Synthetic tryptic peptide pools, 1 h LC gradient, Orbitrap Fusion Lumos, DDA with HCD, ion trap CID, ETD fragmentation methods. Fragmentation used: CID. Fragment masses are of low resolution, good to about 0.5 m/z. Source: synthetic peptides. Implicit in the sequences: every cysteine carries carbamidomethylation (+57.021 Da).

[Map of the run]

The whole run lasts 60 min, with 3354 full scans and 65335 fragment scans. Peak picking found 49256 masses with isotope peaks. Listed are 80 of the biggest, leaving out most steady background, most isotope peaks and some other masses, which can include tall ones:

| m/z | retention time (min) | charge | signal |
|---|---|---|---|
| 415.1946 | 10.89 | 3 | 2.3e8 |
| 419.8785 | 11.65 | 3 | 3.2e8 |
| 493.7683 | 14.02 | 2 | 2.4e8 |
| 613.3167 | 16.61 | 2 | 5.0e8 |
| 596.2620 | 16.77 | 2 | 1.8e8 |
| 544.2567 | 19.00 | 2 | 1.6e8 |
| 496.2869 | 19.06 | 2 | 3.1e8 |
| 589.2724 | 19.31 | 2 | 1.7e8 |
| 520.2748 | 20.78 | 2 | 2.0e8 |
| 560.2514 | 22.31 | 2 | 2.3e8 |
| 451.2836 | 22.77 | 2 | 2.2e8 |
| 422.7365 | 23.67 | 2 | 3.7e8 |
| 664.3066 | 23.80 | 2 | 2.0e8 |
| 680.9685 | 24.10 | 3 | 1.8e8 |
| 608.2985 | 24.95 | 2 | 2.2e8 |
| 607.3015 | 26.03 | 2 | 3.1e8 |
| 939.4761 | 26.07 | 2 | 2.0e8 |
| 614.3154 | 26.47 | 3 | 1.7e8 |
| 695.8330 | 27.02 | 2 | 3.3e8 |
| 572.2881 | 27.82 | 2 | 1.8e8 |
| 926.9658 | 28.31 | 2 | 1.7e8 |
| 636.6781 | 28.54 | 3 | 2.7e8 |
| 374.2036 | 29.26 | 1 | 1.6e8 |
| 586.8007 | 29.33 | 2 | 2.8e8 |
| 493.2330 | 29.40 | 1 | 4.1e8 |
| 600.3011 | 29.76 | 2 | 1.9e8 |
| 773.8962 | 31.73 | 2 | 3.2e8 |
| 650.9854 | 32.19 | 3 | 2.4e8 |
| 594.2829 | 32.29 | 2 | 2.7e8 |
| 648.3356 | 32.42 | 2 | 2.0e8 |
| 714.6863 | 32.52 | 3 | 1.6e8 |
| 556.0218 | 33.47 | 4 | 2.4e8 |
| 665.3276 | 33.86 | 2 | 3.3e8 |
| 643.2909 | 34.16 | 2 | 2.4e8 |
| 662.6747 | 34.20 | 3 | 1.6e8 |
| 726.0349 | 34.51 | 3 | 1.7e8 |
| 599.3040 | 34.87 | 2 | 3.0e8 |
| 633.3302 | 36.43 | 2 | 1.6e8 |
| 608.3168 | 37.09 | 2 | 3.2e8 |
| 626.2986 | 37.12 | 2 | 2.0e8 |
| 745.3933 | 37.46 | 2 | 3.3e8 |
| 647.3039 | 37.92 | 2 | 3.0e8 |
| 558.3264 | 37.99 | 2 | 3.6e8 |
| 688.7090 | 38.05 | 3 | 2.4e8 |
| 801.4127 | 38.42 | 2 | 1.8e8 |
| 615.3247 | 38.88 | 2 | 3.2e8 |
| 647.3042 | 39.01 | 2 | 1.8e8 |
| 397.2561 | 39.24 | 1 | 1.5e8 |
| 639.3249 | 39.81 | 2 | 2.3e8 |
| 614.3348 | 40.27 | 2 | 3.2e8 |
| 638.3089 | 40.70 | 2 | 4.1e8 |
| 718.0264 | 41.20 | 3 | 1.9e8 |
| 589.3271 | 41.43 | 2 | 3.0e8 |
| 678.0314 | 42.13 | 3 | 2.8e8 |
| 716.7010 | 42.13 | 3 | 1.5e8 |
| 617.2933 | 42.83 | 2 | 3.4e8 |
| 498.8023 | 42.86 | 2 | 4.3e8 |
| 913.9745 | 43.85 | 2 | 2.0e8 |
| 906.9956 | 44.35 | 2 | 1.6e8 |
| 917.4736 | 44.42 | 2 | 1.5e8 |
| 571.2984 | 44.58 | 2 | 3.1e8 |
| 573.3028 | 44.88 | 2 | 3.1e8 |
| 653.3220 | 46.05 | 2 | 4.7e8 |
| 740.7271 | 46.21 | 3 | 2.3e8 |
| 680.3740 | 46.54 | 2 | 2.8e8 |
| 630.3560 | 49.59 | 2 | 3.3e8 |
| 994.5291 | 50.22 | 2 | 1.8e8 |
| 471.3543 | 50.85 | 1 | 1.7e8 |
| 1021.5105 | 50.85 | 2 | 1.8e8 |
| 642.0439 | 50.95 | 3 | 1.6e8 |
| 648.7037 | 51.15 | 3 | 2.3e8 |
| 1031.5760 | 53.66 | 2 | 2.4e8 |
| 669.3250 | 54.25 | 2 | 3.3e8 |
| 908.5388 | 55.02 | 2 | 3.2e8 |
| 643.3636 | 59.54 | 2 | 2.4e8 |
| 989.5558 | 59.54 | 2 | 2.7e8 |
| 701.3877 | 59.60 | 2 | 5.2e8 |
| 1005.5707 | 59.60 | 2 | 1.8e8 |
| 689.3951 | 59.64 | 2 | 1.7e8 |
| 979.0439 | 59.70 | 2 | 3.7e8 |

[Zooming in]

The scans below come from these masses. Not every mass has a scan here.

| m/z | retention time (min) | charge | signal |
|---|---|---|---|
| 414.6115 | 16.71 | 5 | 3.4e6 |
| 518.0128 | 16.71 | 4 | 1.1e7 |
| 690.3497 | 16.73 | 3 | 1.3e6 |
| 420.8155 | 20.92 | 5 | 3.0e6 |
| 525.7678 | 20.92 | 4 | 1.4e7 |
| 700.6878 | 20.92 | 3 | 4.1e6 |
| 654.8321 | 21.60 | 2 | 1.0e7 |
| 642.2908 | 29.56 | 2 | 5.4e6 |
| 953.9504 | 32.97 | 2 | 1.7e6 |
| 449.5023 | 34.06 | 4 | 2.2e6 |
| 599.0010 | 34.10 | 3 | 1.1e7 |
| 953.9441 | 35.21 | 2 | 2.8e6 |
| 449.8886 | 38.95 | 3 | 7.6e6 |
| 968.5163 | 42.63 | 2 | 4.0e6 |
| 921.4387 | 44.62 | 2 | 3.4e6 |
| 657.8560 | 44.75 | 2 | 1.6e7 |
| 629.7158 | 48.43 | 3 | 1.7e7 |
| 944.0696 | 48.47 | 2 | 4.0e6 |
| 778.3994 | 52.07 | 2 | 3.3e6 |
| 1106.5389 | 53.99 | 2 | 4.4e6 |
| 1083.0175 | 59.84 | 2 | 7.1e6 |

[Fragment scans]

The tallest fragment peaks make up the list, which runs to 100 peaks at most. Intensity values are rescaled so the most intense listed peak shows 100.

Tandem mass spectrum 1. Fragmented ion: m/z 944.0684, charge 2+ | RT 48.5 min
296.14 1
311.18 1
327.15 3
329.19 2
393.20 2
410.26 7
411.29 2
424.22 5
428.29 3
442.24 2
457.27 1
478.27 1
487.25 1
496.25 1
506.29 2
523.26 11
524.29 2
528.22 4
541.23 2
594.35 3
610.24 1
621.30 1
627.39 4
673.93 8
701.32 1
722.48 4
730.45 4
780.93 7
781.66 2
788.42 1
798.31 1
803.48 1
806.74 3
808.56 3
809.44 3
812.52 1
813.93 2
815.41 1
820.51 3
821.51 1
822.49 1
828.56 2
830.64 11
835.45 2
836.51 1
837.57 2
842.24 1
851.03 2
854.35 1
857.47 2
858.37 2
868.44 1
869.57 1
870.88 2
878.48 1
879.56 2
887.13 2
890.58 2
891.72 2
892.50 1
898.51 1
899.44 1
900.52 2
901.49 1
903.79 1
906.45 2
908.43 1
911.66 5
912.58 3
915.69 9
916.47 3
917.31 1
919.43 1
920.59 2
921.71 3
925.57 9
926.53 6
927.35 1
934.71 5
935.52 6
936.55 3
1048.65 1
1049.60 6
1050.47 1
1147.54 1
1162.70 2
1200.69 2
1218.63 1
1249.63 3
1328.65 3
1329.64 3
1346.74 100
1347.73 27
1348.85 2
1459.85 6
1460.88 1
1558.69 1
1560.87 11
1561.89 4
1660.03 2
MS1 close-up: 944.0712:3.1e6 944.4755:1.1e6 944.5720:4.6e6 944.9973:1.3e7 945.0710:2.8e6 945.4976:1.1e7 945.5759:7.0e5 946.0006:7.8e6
Fragment ions:
b4-NH3: 410.26
b4-NH3 isotope: 411.29
b5-H2O: 523.26
y5: 594.35
y12++: 673.93
y6: 722.48
b8-H2O: 820.51
y7: 835.45
y7 isotope: 836.51
y9: 1049.60
y9 isotope: 1050.47
y10: 1162.70
y11: 1249.63
y12-H2O: 1328.65
y12-H2O isotope: 1329.64
y12: 1346.74
y12 isotope: 1347.73
Peptide: LVTINPSIITLKYGNLK [0.90]; else LVTNIPSIITLKYGNLK [0.05]
These differ by one swap of neighbours.

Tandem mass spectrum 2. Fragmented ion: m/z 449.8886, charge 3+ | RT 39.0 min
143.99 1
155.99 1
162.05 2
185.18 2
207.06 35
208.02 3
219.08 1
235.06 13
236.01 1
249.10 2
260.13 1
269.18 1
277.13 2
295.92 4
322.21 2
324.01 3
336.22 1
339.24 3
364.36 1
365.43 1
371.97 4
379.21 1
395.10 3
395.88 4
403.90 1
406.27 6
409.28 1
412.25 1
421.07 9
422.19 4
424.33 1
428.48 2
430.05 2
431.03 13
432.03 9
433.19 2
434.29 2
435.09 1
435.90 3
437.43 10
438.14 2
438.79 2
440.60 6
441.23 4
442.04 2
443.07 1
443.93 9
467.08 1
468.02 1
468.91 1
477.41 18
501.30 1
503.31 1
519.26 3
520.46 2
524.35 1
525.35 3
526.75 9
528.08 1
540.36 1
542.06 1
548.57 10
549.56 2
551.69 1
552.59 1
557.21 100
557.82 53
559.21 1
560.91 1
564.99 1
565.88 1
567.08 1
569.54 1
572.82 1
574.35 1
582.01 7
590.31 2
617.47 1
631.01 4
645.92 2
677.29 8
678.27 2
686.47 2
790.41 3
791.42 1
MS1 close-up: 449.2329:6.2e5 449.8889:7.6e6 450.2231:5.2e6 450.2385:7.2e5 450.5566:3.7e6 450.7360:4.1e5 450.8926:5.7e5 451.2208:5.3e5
Fragment ions:
a2: 207.06
b2: 235.06
y6++: 339.24
b3: 395.10
y7++: 395.88
y10+++: 421.07
precursor-H2O+++: 443.93
y8++: 477.41
y4: 519.26
y9-H2O++: 548.57
y9++: 557.21
y5: 590.31
y10++: 631.01
y6: 677.29
y6 isotope: 678.27
y7: 790.41
y7 isotope: 791.42
Peptide: SFCYISALHIH [0.99]

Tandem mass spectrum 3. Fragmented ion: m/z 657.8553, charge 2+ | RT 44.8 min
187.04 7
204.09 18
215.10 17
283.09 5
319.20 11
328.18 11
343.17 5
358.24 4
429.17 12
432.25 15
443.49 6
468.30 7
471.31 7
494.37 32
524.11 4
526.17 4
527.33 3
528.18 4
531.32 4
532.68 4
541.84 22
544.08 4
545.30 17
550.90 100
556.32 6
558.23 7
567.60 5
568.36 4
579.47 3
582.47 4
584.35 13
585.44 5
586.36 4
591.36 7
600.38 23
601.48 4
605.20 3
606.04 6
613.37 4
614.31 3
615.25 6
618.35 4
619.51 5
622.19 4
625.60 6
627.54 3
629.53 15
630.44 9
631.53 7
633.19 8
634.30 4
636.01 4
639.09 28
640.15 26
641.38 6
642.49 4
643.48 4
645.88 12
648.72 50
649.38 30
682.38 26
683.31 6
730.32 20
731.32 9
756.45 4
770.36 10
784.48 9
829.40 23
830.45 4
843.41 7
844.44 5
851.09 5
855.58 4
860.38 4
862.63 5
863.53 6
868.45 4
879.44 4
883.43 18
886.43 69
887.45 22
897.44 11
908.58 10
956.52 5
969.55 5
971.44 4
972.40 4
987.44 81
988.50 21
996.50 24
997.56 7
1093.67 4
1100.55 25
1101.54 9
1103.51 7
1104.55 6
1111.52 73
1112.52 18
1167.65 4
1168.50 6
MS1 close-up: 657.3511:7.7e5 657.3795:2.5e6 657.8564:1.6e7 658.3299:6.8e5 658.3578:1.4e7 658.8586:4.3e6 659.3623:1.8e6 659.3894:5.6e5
Fragment ions:
y2: 204.09
b2: 215.10
y3: 319.20
b3: 328.18
b4: 429.17
y4: 432.25
b5-H2O: 468.30
y9++: 494.37
y10-H2O++: 541.84
y5: 545.30
y10++: 550.90
y11++: 600.38
b6-H2O: 615.25
b6: 633.19
b6 isotope: 634.30
precursor-H2O++: 648.72
y6: 682.38
y6 isotope: 683.31
b7: 770.36
y7: 829.40
y7 isotope: 830.45
y8-H2O: 868.45
b8: 883.43
y8: 886.43
y8 isotope: 887.45
y9-H2O: 969.55
y9: 987.44
y9 isotope: 988.50
b9: 996.50
b9 isotope: 997.56
y10: 1100.55
y10 isotope: 1101.54
b10: 1111.52
b10 isotope: 1112.52
b11: 1168.50
Peptide: DVLTGFHLLDGK [0.99]

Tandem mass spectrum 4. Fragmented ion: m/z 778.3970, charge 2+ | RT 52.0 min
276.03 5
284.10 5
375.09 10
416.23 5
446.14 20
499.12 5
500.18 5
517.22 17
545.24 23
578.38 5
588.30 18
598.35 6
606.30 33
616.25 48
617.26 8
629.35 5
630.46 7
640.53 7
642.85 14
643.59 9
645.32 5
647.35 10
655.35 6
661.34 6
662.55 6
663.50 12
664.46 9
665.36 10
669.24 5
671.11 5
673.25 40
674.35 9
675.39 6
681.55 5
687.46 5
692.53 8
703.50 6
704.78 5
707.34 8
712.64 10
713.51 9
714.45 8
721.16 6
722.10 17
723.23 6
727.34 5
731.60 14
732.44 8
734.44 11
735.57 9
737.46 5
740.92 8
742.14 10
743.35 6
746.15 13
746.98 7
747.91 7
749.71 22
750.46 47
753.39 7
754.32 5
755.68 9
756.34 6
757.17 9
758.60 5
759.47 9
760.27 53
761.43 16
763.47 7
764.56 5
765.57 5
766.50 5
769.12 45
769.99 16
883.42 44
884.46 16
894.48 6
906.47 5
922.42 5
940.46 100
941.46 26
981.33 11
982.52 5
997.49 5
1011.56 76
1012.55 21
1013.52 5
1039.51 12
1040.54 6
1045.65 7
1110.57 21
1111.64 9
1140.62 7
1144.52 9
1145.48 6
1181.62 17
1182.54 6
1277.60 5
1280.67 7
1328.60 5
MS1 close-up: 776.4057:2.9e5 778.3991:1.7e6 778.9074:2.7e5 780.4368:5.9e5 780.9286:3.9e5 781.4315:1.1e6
Fragment ions:
b2: 276.03
b3: 375.09
y3: 416.23
b4: 446.14
y4-H2O: 499.12
y4: 517.22
b5: 545.24
a6: 588.30
b6 or y5: 616.25
b7 or y6: 673.25
precursor-H2O++: 769.12
y8: 883.42
y8 isotope: 884.46
y9: 940.46
y9 isotope: 941.46
y10: 1011.56
y10 isotope: 1012.55
b11: 1039.51
b11 isotope: 1040.54
y11: 1110.57
y11 isotope: 1111.64
b12: 1140.62
y12: 1181.62
y12 isotope: 1182.54
b13: 1277.60
y13: 1280.67
Peptide: DCVAVAGPLGVTHFL [0.90]

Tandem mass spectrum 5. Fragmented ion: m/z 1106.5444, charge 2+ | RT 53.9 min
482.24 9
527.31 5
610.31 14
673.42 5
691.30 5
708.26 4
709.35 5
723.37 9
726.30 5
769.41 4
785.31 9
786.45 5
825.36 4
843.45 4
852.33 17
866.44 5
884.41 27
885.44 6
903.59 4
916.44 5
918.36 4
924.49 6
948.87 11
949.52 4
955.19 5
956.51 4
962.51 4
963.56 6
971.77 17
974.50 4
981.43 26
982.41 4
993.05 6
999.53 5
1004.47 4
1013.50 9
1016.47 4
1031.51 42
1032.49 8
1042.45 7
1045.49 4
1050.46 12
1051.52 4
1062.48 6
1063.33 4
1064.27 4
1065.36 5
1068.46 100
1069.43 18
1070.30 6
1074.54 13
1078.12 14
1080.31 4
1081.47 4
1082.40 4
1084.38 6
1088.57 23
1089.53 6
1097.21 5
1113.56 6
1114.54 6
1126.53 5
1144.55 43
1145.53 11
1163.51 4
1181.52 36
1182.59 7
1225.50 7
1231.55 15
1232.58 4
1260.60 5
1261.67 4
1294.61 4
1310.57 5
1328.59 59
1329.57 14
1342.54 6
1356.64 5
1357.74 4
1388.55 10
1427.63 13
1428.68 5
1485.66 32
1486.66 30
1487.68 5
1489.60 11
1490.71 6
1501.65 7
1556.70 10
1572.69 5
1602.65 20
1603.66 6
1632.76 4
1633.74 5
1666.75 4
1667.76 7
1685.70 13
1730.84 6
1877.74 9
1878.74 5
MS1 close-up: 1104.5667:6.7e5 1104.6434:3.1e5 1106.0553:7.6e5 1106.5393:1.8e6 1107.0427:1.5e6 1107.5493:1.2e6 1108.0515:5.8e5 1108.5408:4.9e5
Fragment ions:
y4: 482.24
b5: 527.31
y5: 610.31
y6: 723.37
b7: 785.31
b7 isotope: 786.45
y14++: 843.45
y7: 852.33
b8-H2O: 866.44
b8: 884.41
b8 isotope: 885.44
y8: 981.43
y8 isotope: 982.41
y17++ or b9-H2O: 1013.50
b9: 1031.51
b9 isotope: 1032.49
y9-H2O: 1050.46
y9-H2O isotope: 1051.52
y9: 1068.46
y9 isotope: 1069.43
b10-H2O: 1126.53
b10: 1144.55
b10 isotope: 1145.53
y10-H2O: 1163.51
y10: 1181.52
y10 isotope: 1182.59
b11: 1231.55
b11 isotope: 1232.58
y11-H2O: 1310.57
y11: 1328.59
y11 isotope: 1329.57
b12-H2O: 1342.54
y12: 1427.63
y12 isotope: 1428.68
b13: 1489.60
b13 isotope: 1490.71
y13: 1556.70
b14: 1602.65
b14 isotope: 1603.66
y14-H2O: 1667.76
y14: 1685.70
b15: 1730.84
b16: 1877.74
b16 isotope: 1878.74
Peptide: DAVQIEEVFISEEIQM[Oxidation]STK [0.99]

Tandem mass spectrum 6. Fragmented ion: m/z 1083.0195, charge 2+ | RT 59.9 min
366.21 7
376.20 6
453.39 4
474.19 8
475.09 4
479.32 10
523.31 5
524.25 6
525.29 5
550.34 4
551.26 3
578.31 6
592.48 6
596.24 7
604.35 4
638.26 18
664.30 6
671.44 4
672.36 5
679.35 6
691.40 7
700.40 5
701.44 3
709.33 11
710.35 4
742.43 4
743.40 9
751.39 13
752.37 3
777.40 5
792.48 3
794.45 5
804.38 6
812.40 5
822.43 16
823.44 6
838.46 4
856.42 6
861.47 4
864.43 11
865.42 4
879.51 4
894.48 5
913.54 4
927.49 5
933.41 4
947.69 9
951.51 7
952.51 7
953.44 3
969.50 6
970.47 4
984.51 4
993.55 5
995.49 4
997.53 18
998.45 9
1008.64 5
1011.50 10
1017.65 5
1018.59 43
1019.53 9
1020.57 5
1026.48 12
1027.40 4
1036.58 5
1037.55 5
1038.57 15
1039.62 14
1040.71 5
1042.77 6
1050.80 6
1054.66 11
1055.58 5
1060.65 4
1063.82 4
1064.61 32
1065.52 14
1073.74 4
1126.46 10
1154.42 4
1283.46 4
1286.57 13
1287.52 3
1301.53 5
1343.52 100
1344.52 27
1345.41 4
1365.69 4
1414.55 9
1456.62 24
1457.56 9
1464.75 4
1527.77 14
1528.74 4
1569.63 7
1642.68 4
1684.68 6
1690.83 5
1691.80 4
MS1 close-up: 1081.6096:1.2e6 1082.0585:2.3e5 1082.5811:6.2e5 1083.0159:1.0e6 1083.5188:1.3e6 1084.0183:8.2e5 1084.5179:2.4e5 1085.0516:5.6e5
Fragment ions:
y4: 523.31
b5-H2O: 578.31
b5: 596.24
y5: 638.26
b6-H2O: 691.40
b6: 709.33
b6 isotope: 710.35
y6: 751.39
y6 isotope: 752.37
a7: 794.45
b7-H2O: 804.38
b7: 822.43
b7 isotope: 823.44
b8-H2O: 861.47
y7: 864.43
y7 isotope: 865.42
b8: 879.51
y8-H2O: 993.55
y8: 1011.50
y17++: 1026.48
y9: 1126.46
b10: 1154.42
y10: 1286.57
y10 isotope: 1287.52
b11: 1301.53
y11: 1343.52
y11 isotope: 1344.52
b12: 1414.55
y12: 1456.62
y12 isotope: 1457.56
b13: 1527.77
b13 isotope: 1528.74
b14: 1642.68
y14: 1684.68
Peptide: LGYFDLIGCDFLIDDNFK [0.99]

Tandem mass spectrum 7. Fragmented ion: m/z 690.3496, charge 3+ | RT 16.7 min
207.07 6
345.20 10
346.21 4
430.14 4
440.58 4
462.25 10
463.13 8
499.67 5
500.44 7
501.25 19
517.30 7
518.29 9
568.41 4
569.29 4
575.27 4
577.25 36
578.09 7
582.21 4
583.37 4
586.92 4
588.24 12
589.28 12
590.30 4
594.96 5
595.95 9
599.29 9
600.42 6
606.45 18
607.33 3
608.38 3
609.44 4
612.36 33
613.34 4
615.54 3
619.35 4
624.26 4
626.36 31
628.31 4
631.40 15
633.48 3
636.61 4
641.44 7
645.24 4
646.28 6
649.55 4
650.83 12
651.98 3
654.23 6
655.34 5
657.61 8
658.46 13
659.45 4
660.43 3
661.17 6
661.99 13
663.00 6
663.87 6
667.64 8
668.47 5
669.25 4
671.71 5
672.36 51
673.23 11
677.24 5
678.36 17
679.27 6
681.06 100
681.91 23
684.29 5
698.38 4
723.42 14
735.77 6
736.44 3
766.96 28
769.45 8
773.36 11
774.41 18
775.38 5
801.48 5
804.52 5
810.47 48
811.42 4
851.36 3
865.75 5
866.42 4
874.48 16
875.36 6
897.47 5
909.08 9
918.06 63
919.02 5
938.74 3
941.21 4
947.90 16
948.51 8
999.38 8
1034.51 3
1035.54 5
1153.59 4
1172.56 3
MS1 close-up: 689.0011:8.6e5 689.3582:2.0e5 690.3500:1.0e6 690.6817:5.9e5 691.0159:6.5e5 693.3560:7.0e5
Fragment ions:
a2: 207.07
y4: 462.25
y10++: 595.95
y5: 599.29
y17+++: 612.36
b6: 624.26
y11++: 631.40
b12++: 650.83
y6: 698.38
y13++: 723.42
y14++: 766.96
y7: 769.45
y15++: 810.47
y16++: 874.48
y8: 897.47
y17-H2O++: 909.08
y17++: 918.06
b18++: 947.90
y9: 1034.51
b10: 1035.54
Peptide: SFSQSSALARHQAVHTADR [0.99]

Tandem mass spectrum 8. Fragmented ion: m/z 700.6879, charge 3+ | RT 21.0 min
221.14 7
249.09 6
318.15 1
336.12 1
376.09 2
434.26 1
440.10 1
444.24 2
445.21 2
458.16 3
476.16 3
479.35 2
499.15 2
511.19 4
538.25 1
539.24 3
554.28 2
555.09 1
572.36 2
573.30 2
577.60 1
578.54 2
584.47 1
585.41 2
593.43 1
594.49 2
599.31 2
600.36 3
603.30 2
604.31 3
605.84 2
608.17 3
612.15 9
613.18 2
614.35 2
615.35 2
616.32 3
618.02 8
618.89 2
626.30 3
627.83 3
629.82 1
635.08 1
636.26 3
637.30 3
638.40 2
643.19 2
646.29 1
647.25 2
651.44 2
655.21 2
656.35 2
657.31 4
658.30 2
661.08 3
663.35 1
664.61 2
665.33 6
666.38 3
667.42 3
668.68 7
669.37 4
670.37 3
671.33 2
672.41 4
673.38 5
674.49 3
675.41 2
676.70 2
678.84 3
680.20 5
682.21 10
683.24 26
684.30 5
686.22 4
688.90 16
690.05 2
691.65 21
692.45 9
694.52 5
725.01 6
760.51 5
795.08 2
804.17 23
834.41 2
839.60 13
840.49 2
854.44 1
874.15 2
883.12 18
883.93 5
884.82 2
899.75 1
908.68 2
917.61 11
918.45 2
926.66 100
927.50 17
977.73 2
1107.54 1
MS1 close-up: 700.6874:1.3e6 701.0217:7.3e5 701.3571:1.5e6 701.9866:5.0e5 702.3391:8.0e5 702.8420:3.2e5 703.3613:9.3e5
Fragment ions:
a2: 221.14
b2: 249.09
y10++: 604.31
y17-H2O+++: 612.15
y6: 672.41
y12++: 725.01
y13++: 760.51
y14++: 804.17
y15++: 839.60
y16++: 883.12
y17-H2O++: 917.61
y17++: 926.66
Peptide: TFSSASALQIHERTHTGEK [0.99]

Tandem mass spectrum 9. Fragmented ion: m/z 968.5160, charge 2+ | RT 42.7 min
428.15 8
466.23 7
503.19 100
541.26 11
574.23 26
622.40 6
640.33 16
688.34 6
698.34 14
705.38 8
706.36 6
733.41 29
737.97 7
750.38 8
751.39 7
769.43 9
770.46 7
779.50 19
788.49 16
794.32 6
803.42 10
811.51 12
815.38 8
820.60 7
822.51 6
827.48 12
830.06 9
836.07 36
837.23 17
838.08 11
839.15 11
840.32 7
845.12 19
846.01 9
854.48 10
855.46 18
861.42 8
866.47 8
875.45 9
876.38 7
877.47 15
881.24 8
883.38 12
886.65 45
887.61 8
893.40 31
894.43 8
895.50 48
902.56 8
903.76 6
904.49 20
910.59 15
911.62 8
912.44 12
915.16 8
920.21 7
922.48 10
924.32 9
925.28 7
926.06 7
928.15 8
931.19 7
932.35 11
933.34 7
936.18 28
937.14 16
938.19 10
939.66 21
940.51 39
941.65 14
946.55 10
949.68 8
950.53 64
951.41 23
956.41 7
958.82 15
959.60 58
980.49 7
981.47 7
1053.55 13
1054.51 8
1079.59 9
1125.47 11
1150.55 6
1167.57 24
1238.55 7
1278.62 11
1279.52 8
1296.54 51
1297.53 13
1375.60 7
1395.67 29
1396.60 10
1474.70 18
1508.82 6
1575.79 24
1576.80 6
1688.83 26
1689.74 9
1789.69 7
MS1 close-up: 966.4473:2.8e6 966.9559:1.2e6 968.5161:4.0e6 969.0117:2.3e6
Fragment ions:
b5: 428.15
b6: 541.26
b7-H2O: 622.40
b7: 640.33
b13++: 688.34
y6: 698.34
b8: 769.43
b15++: 788.49
y7-NH3: 794.32
y7: 811.51
b16-H2O++: 836.07
b16++: 845.12
a9: 855.46
b9-NH3: 866.47
b9: 883.38
b17++: 895.50
y8-NH3: 922.48
precursor-H2O++: 959.60
b10-NH3: 980.49
y9: 1053.55
y9 isotope: 1054.51
b11: 1125.47
y10-NH3: 1150.55
y10: 1167.57
b12: 1238.55
y11-H2O: 1278.62
y11-H2O isotope: 1279.52
y11: 1296.54
y11 isotope: 1297.53
b13: 1375.60
y12: 1395.67
y12 isotope: 1396.60
b14: 1474.70
y13: 1508.82
b15: 1575.79
b15 isotope: 1576.80
b16: 1688.83
b16 isotope: 1689.74
Peptide: ALGDALVENNQLHVTLTQ [0.99]

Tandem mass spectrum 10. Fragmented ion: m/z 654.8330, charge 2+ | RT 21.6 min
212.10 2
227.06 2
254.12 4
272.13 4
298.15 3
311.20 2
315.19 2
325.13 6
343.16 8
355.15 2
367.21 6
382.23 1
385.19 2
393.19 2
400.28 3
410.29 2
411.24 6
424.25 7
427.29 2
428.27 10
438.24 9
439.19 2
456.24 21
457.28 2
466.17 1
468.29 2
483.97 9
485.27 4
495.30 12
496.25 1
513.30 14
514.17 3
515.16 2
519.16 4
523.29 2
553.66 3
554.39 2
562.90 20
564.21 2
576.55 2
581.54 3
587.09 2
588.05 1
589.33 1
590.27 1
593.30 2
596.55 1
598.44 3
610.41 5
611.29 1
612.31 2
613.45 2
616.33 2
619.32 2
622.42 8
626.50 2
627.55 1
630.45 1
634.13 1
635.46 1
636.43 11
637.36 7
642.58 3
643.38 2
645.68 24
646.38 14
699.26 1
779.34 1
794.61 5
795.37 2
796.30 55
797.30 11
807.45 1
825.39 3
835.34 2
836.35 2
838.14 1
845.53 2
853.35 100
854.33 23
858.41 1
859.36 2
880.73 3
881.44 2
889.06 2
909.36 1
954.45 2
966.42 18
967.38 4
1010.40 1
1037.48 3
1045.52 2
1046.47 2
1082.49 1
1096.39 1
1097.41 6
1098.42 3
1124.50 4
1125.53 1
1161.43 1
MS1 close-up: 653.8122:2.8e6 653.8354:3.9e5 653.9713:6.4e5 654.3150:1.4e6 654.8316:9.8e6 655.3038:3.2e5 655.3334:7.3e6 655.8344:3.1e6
Fragment ions:
y2: 227.06
b3-H2O: 254.12
b3: 272.13
a4: 315.19
b4-H2O: 325.13
b4: 343.16
y3: 355.15
y8++: 427.29
a5: 428.27
b5-H2O: 438.24
b5-H2O isotope: 439.19
b5: 456.24
b5 isotope: 457.28
y9++: 483.97
a6: 485.27
b6-H2O: 495.30
b6-H2O isotope: 496.25
b6: 513.30
b6 isotope: 514.17
y11++: 562.90
y12++: 598.44
b7: 610.41
b7 isotope: 611.29
y5: 612.31
precursor-H2O++: 645.68
y7: 796.30
y7 isotope: 797.30
b9: 825.39
y8-H2O: 835.34
y8: 853.35
y8 isotope: 854.33
y9: 966.42
y9 isotope: 967.38
y10: 1037.48
y11: 1124.50
y11 isotope: 1125.53
Peptide: LASALGPSQEQHA [0.99]

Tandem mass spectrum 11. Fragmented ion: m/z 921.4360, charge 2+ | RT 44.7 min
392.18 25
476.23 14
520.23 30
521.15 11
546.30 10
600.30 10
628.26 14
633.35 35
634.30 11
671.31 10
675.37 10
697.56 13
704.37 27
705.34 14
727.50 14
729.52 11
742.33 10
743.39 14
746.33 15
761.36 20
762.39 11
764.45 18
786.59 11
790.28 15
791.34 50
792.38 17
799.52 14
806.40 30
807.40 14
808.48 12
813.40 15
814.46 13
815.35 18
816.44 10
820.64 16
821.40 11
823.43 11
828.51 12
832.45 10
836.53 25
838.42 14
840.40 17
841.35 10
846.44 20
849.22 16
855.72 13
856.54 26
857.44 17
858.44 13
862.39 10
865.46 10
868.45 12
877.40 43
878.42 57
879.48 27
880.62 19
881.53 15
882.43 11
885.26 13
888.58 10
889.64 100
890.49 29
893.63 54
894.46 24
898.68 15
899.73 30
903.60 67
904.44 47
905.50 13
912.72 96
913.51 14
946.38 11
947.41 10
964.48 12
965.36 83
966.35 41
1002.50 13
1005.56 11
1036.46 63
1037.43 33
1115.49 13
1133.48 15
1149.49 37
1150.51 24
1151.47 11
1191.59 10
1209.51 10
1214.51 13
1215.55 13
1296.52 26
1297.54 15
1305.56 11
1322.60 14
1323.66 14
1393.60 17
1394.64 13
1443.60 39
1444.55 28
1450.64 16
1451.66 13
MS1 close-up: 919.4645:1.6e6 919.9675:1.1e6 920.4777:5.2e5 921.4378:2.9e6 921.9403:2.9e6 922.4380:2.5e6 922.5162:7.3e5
Fragment ions:
y3: 392.18
y4: 520.23
y4 isotope: 521.15
b5: 546.30
y5: 633.35
y5 isotope: 634.30
b6-H2O: 675.37
y6: 704.37
y6 isotope: 705.34
y7: 791.34
y7 isotope: 792.38
b7: 806.40
b7 isotope: 807.40
b8: 877.40
y8: 878.42
y8 isotope: 879.48
precursor-H2O++: 912.72
b9: 964.48
y9: 965.36
y9 isotope: 966.35
y10: 1036.46
y10 isotope: 1037.43
y11: 1149.49
y11 isotope: 1150.51
b12: 1209.51
y12: 1296.52
y12 isotope: 1297.54
b13: 1322.60
b13 isotope: 1323.66
y13: 1443.60
y13 isotope: 1444.55
b14: 1450.64
b14 isotope: 1451.66
Peptide: MPAVFM[Oxidation]LASSSALQCGR [0.99]

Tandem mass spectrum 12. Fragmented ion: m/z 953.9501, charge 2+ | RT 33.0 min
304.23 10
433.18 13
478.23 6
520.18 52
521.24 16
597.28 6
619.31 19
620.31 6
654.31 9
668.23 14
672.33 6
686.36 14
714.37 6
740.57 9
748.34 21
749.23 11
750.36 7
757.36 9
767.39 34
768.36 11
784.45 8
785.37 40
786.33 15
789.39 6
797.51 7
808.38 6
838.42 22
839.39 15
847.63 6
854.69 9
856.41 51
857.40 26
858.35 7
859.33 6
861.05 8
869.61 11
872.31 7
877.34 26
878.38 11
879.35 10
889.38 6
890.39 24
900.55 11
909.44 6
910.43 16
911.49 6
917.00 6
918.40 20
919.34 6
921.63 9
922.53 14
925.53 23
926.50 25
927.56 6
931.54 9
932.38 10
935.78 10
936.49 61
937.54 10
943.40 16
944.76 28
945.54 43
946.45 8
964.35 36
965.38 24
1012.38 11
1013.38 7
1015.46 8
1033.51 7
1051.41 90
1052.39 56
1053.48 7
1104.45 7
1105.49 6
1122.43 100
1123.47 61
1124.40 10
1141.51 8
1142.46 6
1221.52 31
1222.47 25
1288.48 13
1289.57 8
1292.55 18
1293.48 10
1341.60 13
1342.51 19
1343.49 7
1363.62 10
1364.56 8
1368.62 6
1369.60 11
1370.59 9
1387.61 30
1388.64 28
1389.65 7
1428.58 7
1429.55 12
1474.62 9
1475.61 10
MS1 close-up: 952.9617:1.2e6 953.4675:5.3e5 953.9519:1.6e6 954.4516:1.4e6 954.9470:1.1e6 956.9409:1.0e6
Fragment ions:
y2: 304.23
y3: 433.18
y4: 520.18
y4 isotope: 521.24
b6-H2O: 597.28
y5: 619.31
y5 isotope: 620.31
b7-H2O: 668.23
b7: 686.36
y6: 748.34
y6 isotope: 749.23
a8: 757.36
b8-H2O: 767.39
b8-H2O isotope: 768.36
b8: 785.37
b8 isotope: 786.33
y15++: 797.51
b9-H2O: 838.42
b9-H2O isotope: 839.39
b9: 856.41
b9 isotope: 857.40
y7: 877.34
y7 isotope: 878.38
y17++: 889.38
b10: 943.40
precursor-H2O++: 944.76
y8: 964.35
y8 isotope: 965.38
b11-H2O: 1012.38
b11-H2O isotope: 1013.38
y9-H2O: 1033.51
y9: 1051.41
y9 isotope: 1052.39
y10-H2O: 1104.45
y10: 1122.43
y10 isotope: 1123.47
b12-H2O: 1141.51
b12-H2O isotope: 1142.46
y11: 1221.52
y11 isotope: 1222.47
b13: 1288.48
b13 isotope: 1289.57
y12: 1292.55
y12 isotope: 1293.48
y13: 1363.62
y13 isotope: 1364.56
b14-H2O: 1369.60
b14-H2O isotope: 1370.59
b14: 1387.61
b14 isotope: 1388.64
b15: 1474.62
y14-NH3: 1475.61
Peptide: EAITEAAVASSEEVSEER [0.99]

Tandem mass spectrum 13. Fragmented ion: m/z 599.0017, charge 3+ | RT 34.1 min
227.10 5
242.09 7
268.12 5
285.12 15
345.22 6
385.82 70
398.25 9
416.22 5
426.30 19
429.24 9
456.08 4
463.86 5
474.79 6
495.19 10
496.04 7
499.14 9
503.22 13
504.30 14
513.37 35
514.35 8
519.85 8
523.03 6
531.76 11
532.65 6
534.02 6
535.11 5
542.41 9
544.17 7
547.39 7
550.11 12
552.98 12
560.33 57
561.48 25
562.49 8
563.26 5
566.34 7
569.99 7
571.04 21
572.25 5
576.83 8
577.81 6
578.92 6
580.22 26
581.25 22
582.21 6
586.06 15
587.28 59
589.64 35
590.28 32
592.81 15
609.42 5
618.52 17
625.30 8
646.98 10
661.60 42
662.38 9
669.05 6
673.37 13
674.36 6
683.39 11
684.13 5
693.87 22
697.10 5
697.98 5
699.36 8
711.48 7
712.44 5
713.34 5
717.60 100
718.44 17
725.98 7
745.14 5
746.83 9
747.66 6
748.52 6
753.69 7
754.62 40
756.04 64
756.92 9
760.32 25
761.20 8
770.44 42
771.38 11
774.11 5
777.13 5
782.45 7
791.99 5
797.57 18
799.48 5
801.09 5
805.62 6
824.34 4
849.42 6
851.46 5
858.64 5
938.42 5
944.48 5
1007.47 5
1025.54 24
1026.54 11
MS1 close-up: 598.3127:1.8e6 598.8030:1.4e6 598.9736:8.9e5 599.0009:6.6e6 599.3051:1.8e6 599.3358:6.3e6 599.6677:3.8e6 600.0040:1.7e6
Fragment ions:
b2: 285.12
y3: 345.22
y8++: 385.82
b3: 398.25
y4: 416.22
b7++: 426.30
y9++: 429.24
y5: 503.22
b9-H2O++ or y15+++: 504.30
b9++: 513.37
y16+++: 550.11
b10-H2O++: 552.98
y6: 560.33
y6 isotope: 561.48
y12++: 586.06
b11++: 618.52
b5: 625.30
b12++: 646.98
y7: 673.37
y7 isotope: 674.36
y14++: 699.36
y15++: 756.04
y8: 770.44
y8 isotope: 771.38
b7: 851.46
b8: 938.42
y10: 944.48
b9: 1025.54
b9 isotope: 1026.54
Peptide: FHLKVPESSPIGSAIGR [0.99]

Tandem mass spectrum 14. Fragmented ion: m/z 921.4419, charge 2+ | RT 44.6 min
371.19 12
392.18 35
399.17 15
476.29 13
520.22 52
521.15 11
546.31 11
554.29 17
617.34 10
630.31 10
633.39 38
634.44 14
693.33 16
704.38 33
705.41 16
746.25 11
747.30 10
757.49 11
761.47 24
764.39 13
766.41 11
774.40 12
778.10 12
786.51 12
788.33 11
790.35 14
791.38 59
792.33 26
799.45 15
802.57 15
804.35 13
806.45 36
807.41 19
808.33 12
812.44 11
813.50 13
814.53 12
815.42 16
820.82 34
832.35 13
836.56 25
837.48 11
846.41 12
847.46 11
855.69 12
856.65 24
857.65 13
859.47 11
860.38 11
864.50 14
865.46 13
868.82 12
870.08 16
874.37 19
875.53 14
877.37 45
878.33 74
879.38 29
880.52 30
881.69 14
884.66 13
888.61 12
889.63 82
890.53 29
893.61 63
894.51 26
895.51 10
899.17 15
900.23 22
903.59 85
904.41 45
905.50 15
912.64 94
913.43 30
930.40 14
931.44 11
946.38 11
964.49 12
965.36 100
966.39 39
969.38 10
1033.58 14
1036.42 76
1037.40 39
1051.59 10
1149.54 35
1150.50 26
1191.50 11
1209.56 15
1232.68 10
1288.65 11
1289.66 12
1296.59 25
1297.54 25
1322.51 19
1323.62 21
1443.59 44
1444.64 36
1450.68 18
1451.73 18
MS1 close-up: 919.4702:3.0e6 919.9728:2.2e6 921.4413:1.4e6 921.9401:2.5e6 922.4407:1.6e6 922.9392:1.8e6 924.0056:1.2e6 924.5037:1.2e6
Same precursor as scan 11 and at about the same time. The peaks in common include scan 11's y6, y7, y8, y9, y10, y11, y12 and y13.
Fragment ions:
a4: 371.19
y3: 392.18
b4: 399.17
y4: 520.22
y4 isotope: 521.15
b5: 546.31
y5: 633.39
y5 isotope: 634.44
b6: 693.33
y6: 704.38
y6 isotope: 705.41
b7-H2O: 788.33
y7: 791.38
y7 isotope: 792.33
b7: 806.45
b7 isotope: 807.41
b8-H2O: 859.47
b8: 877.37
y8: 878.33
y8 isotope: 879.38
precursor-H2O++: 912.64
b9: 964.49
y9: 965.36
y9 isotope: 966.39
y10: 1036.42
y10 isotope: 1037.40
y11: 1149.54
y11 isotope: 1150.50
b12-H2O: 1191.50
b12: 1209.56
y12: 1296.59
y12 isotope: 1297.54
y13: 1443.59
y13 isotope: 1444.64
b14: 1450.68
b14 isotope: 1451.73
Peptide: MPAVFM[Oxidation]LASSSALQCGR [0.99]

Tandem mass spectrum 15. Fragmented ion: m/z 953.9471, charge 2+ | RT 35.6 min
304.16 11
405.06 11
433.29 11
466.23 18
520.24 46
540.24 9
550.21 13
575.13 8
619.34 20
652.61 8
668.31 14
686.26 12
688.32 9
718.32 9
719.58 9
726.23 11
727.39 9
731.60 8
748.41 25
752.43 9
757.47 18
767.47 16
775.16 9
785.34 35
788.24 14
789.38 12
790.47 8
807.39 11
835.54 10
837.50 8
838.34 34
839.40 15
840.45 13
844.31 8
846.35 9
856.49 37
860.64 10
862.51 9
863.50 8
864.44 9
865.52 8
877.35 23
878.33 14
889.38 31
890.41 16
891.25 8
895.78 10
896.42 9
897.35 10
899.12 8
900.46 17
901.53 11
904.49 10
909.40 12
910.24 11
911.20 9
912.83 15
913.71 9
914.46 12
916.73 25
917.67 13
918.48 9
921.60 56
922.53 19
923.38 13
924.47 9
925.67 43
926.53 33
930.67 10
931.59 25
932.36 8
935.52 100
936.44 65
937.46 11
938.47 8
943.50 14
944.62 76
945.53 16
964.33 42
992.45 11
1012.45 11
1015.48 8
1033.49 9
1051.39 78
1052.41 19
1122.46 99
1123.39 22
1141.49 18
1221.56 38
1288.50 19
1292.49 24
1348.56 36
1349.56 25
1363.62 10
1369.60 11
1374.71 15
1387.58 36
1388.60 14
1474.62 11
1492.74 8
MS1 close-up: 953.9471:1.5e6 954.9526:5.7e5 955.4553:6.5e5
Same precursor as scan 12, but 3 min later. Shared peaks include scan 12's y7, y8, y9, y10, y11, y12, y13 and y17++.
Fragment ions:
y2: 304.16
y3: 433.29
y4: 520.24
y5: 619.34
b7-H2O: 668.31
b7: 686.26
y6: 748.41
a8: 757.47
b8: 785.34
b9-H2O: 838.34
b9-H2O isotope: 839.40
b9: 856.49
y7: 877.35
y7 isotope: 878.33
y17++: 889.38
b10: 943.50
precursor-H2O++: 944.62
y8: 964.33
b11-H2O: 1012.45
y9: 1051.39
y9 isotope: 1052.41
y10: 1122.46
y10 isotope: 1123.39
b12-H2O: 1141.49
y11: 1221.56
b13: 1288.50
y12: 1292.49
y13: 1363.62
b14-H2O: 1369.60
b14: 1387.58
b14 isotope: 1388.60
b15: 1474.62
y14: 1492.74
Peptide: EAITEAAVASSEEVSEER [0.99]

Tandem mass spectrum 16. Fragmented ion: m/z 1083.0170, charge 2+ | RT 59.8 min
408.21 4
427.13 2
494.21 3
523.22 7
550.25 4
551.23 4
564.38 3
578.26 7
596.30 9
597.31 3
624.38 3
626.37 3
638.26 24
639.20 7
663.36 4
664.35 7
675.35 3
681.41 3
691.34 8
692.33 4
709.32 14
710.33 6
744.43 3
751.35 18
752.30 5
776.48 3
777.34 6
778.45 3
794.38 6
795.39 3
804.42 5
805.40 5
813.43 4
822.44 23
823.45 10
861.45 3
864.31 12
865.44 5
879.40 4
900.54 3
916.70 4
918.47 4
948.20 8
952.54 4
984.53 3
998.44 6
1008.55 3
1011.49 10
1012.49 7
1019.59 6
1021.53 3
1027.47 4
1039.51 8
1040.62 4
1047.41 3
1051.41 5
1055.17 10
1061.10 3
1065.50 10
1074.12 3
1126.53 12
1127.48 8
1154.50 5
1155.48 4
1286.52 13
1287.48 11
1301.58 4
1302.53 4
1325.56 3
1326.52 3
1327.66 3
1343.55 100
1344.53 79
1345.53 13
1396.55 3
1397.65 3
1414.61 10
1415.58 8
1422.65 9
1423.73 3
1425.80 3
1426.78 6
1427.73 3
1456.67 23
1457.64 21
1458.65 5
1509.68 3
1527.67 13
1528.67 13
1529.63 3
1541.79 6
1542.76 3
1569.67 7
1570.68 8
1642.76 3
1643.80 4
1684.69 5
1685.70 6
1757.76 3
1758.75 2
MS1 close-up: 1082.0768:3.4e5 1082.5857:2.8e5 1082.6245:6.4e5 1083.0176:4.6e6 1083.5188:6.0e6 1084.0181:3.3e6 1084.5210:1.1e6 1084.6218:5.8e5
Same precursor as scan 6 and at about the same time. Recurring here: that scan's y6, y7, y8, y9, y10, y11, y12 and y14.
Fragment ions:
y3: 408.21
y4: 523.22
b5-H2O: 578.26
b5: 596.30
b5 isotope: 597.31
y5: 638.26
y5 isotope: 639.20
a6: 681.41
b6-H2O: 691.34
b6: 709.32
b6 isotope: 710.33
y6: 751.35
y6 isotope: 752.30
a7: 794.38
b7-H2O: 804.42
b7: 822.44
b7 isotope: 823.45
b8-H2O: 861.45
y7: 864.31
y7 isotope: 865.44
b8: 879.40
y8: 1011.49
y8 isotope: 1012.49
b9-H2O: 1021.53
b9: 1039.51
b9 isotope: 1040.62
y9: 1126.53
y9 isotope: 1127.48
b10: 1154.50
b10 isotope: 1155.48
y10: 1286.52
y10 isotope: 1287.48
b11: 1301.58
b11 isotope: 1302.53
y11-H2O: 1325.56
y11-NH3: 1326.52
y11-NH3 isotope: 1327.66
y11: 1343.55
y11 isotope: 1344.53
b12-H2O: 1396.55
b12-H2O isotope: 1397.65
b12: 1414.61
b12 isotope: 1415.58
y12: 1456.67
y12 isotope: 1457.64
b13-H2O: 1509.68
b13: 1527.67
b13 isotope: 1528.67
y13: 1569.67
b14: 1642.76
b14 isotope: 1643.80
y14: 1684.69
y14 isotope: 1685.70
b15: 1757.76
b15 isotope: 1758.75
Peptide: LGYFDLIGCDFLIDDNFK [0.99]

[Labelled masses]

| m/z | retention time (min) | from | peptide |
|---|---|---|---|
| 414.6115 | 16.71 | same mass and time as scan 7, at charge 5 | SFSQSSALARHQAVHTADR |
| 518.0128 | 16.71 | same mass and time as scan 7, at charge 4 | SFSQSSALARHQAVHTADR |
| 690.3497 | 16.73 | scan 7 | SFSQSSALARHQAVHTADR |
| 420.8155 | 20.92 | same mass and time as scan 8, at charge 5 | TFSSASALQIHERTHTGEK |
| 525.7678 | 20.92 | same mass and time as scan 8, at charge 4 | TFSSASALQIHERTHTGEK |
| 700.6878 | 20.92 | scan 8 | TFSSASALQIHERTHTGEK |
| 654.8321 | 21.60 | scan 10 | LASALGPSQEQHA |
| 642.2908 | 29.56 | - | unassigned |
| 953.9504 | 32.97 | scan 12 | EAITEAAVASSEEVSEER |
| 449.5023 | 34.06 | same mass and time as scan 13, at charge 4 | FHLKVPESSPIGSAIGR |
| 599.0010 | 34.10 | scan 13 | FHLKVPESSPIGSAIGR |
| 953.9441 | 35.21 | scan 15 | EAITEAAVASSEEVSEER |
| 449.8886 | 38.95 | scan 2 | SFCYISALHIH |
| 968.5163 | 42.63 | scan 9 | ALGDALVENNQLHVTLTQ |
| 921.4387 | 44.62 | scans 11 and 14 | MPAVFM[Oxidation]LASSSALQCGR |
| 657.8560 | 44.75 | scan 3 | DVLTGFHLLDGK |
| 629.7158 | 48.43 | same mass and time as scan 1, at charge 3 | LVTINPSIITLKYGNLK |
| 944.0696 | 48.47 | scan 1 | LVTINPSIITLKYGNLK |
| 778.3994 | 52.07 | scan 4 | DCVAVAGPLGVTHFL |
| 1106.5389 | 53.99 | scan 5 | DAVQIEEVFISEEIQM[Oxidation]STK |
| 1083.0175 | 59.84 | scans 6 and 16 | LGYFDLIGCDFLIDDNFK |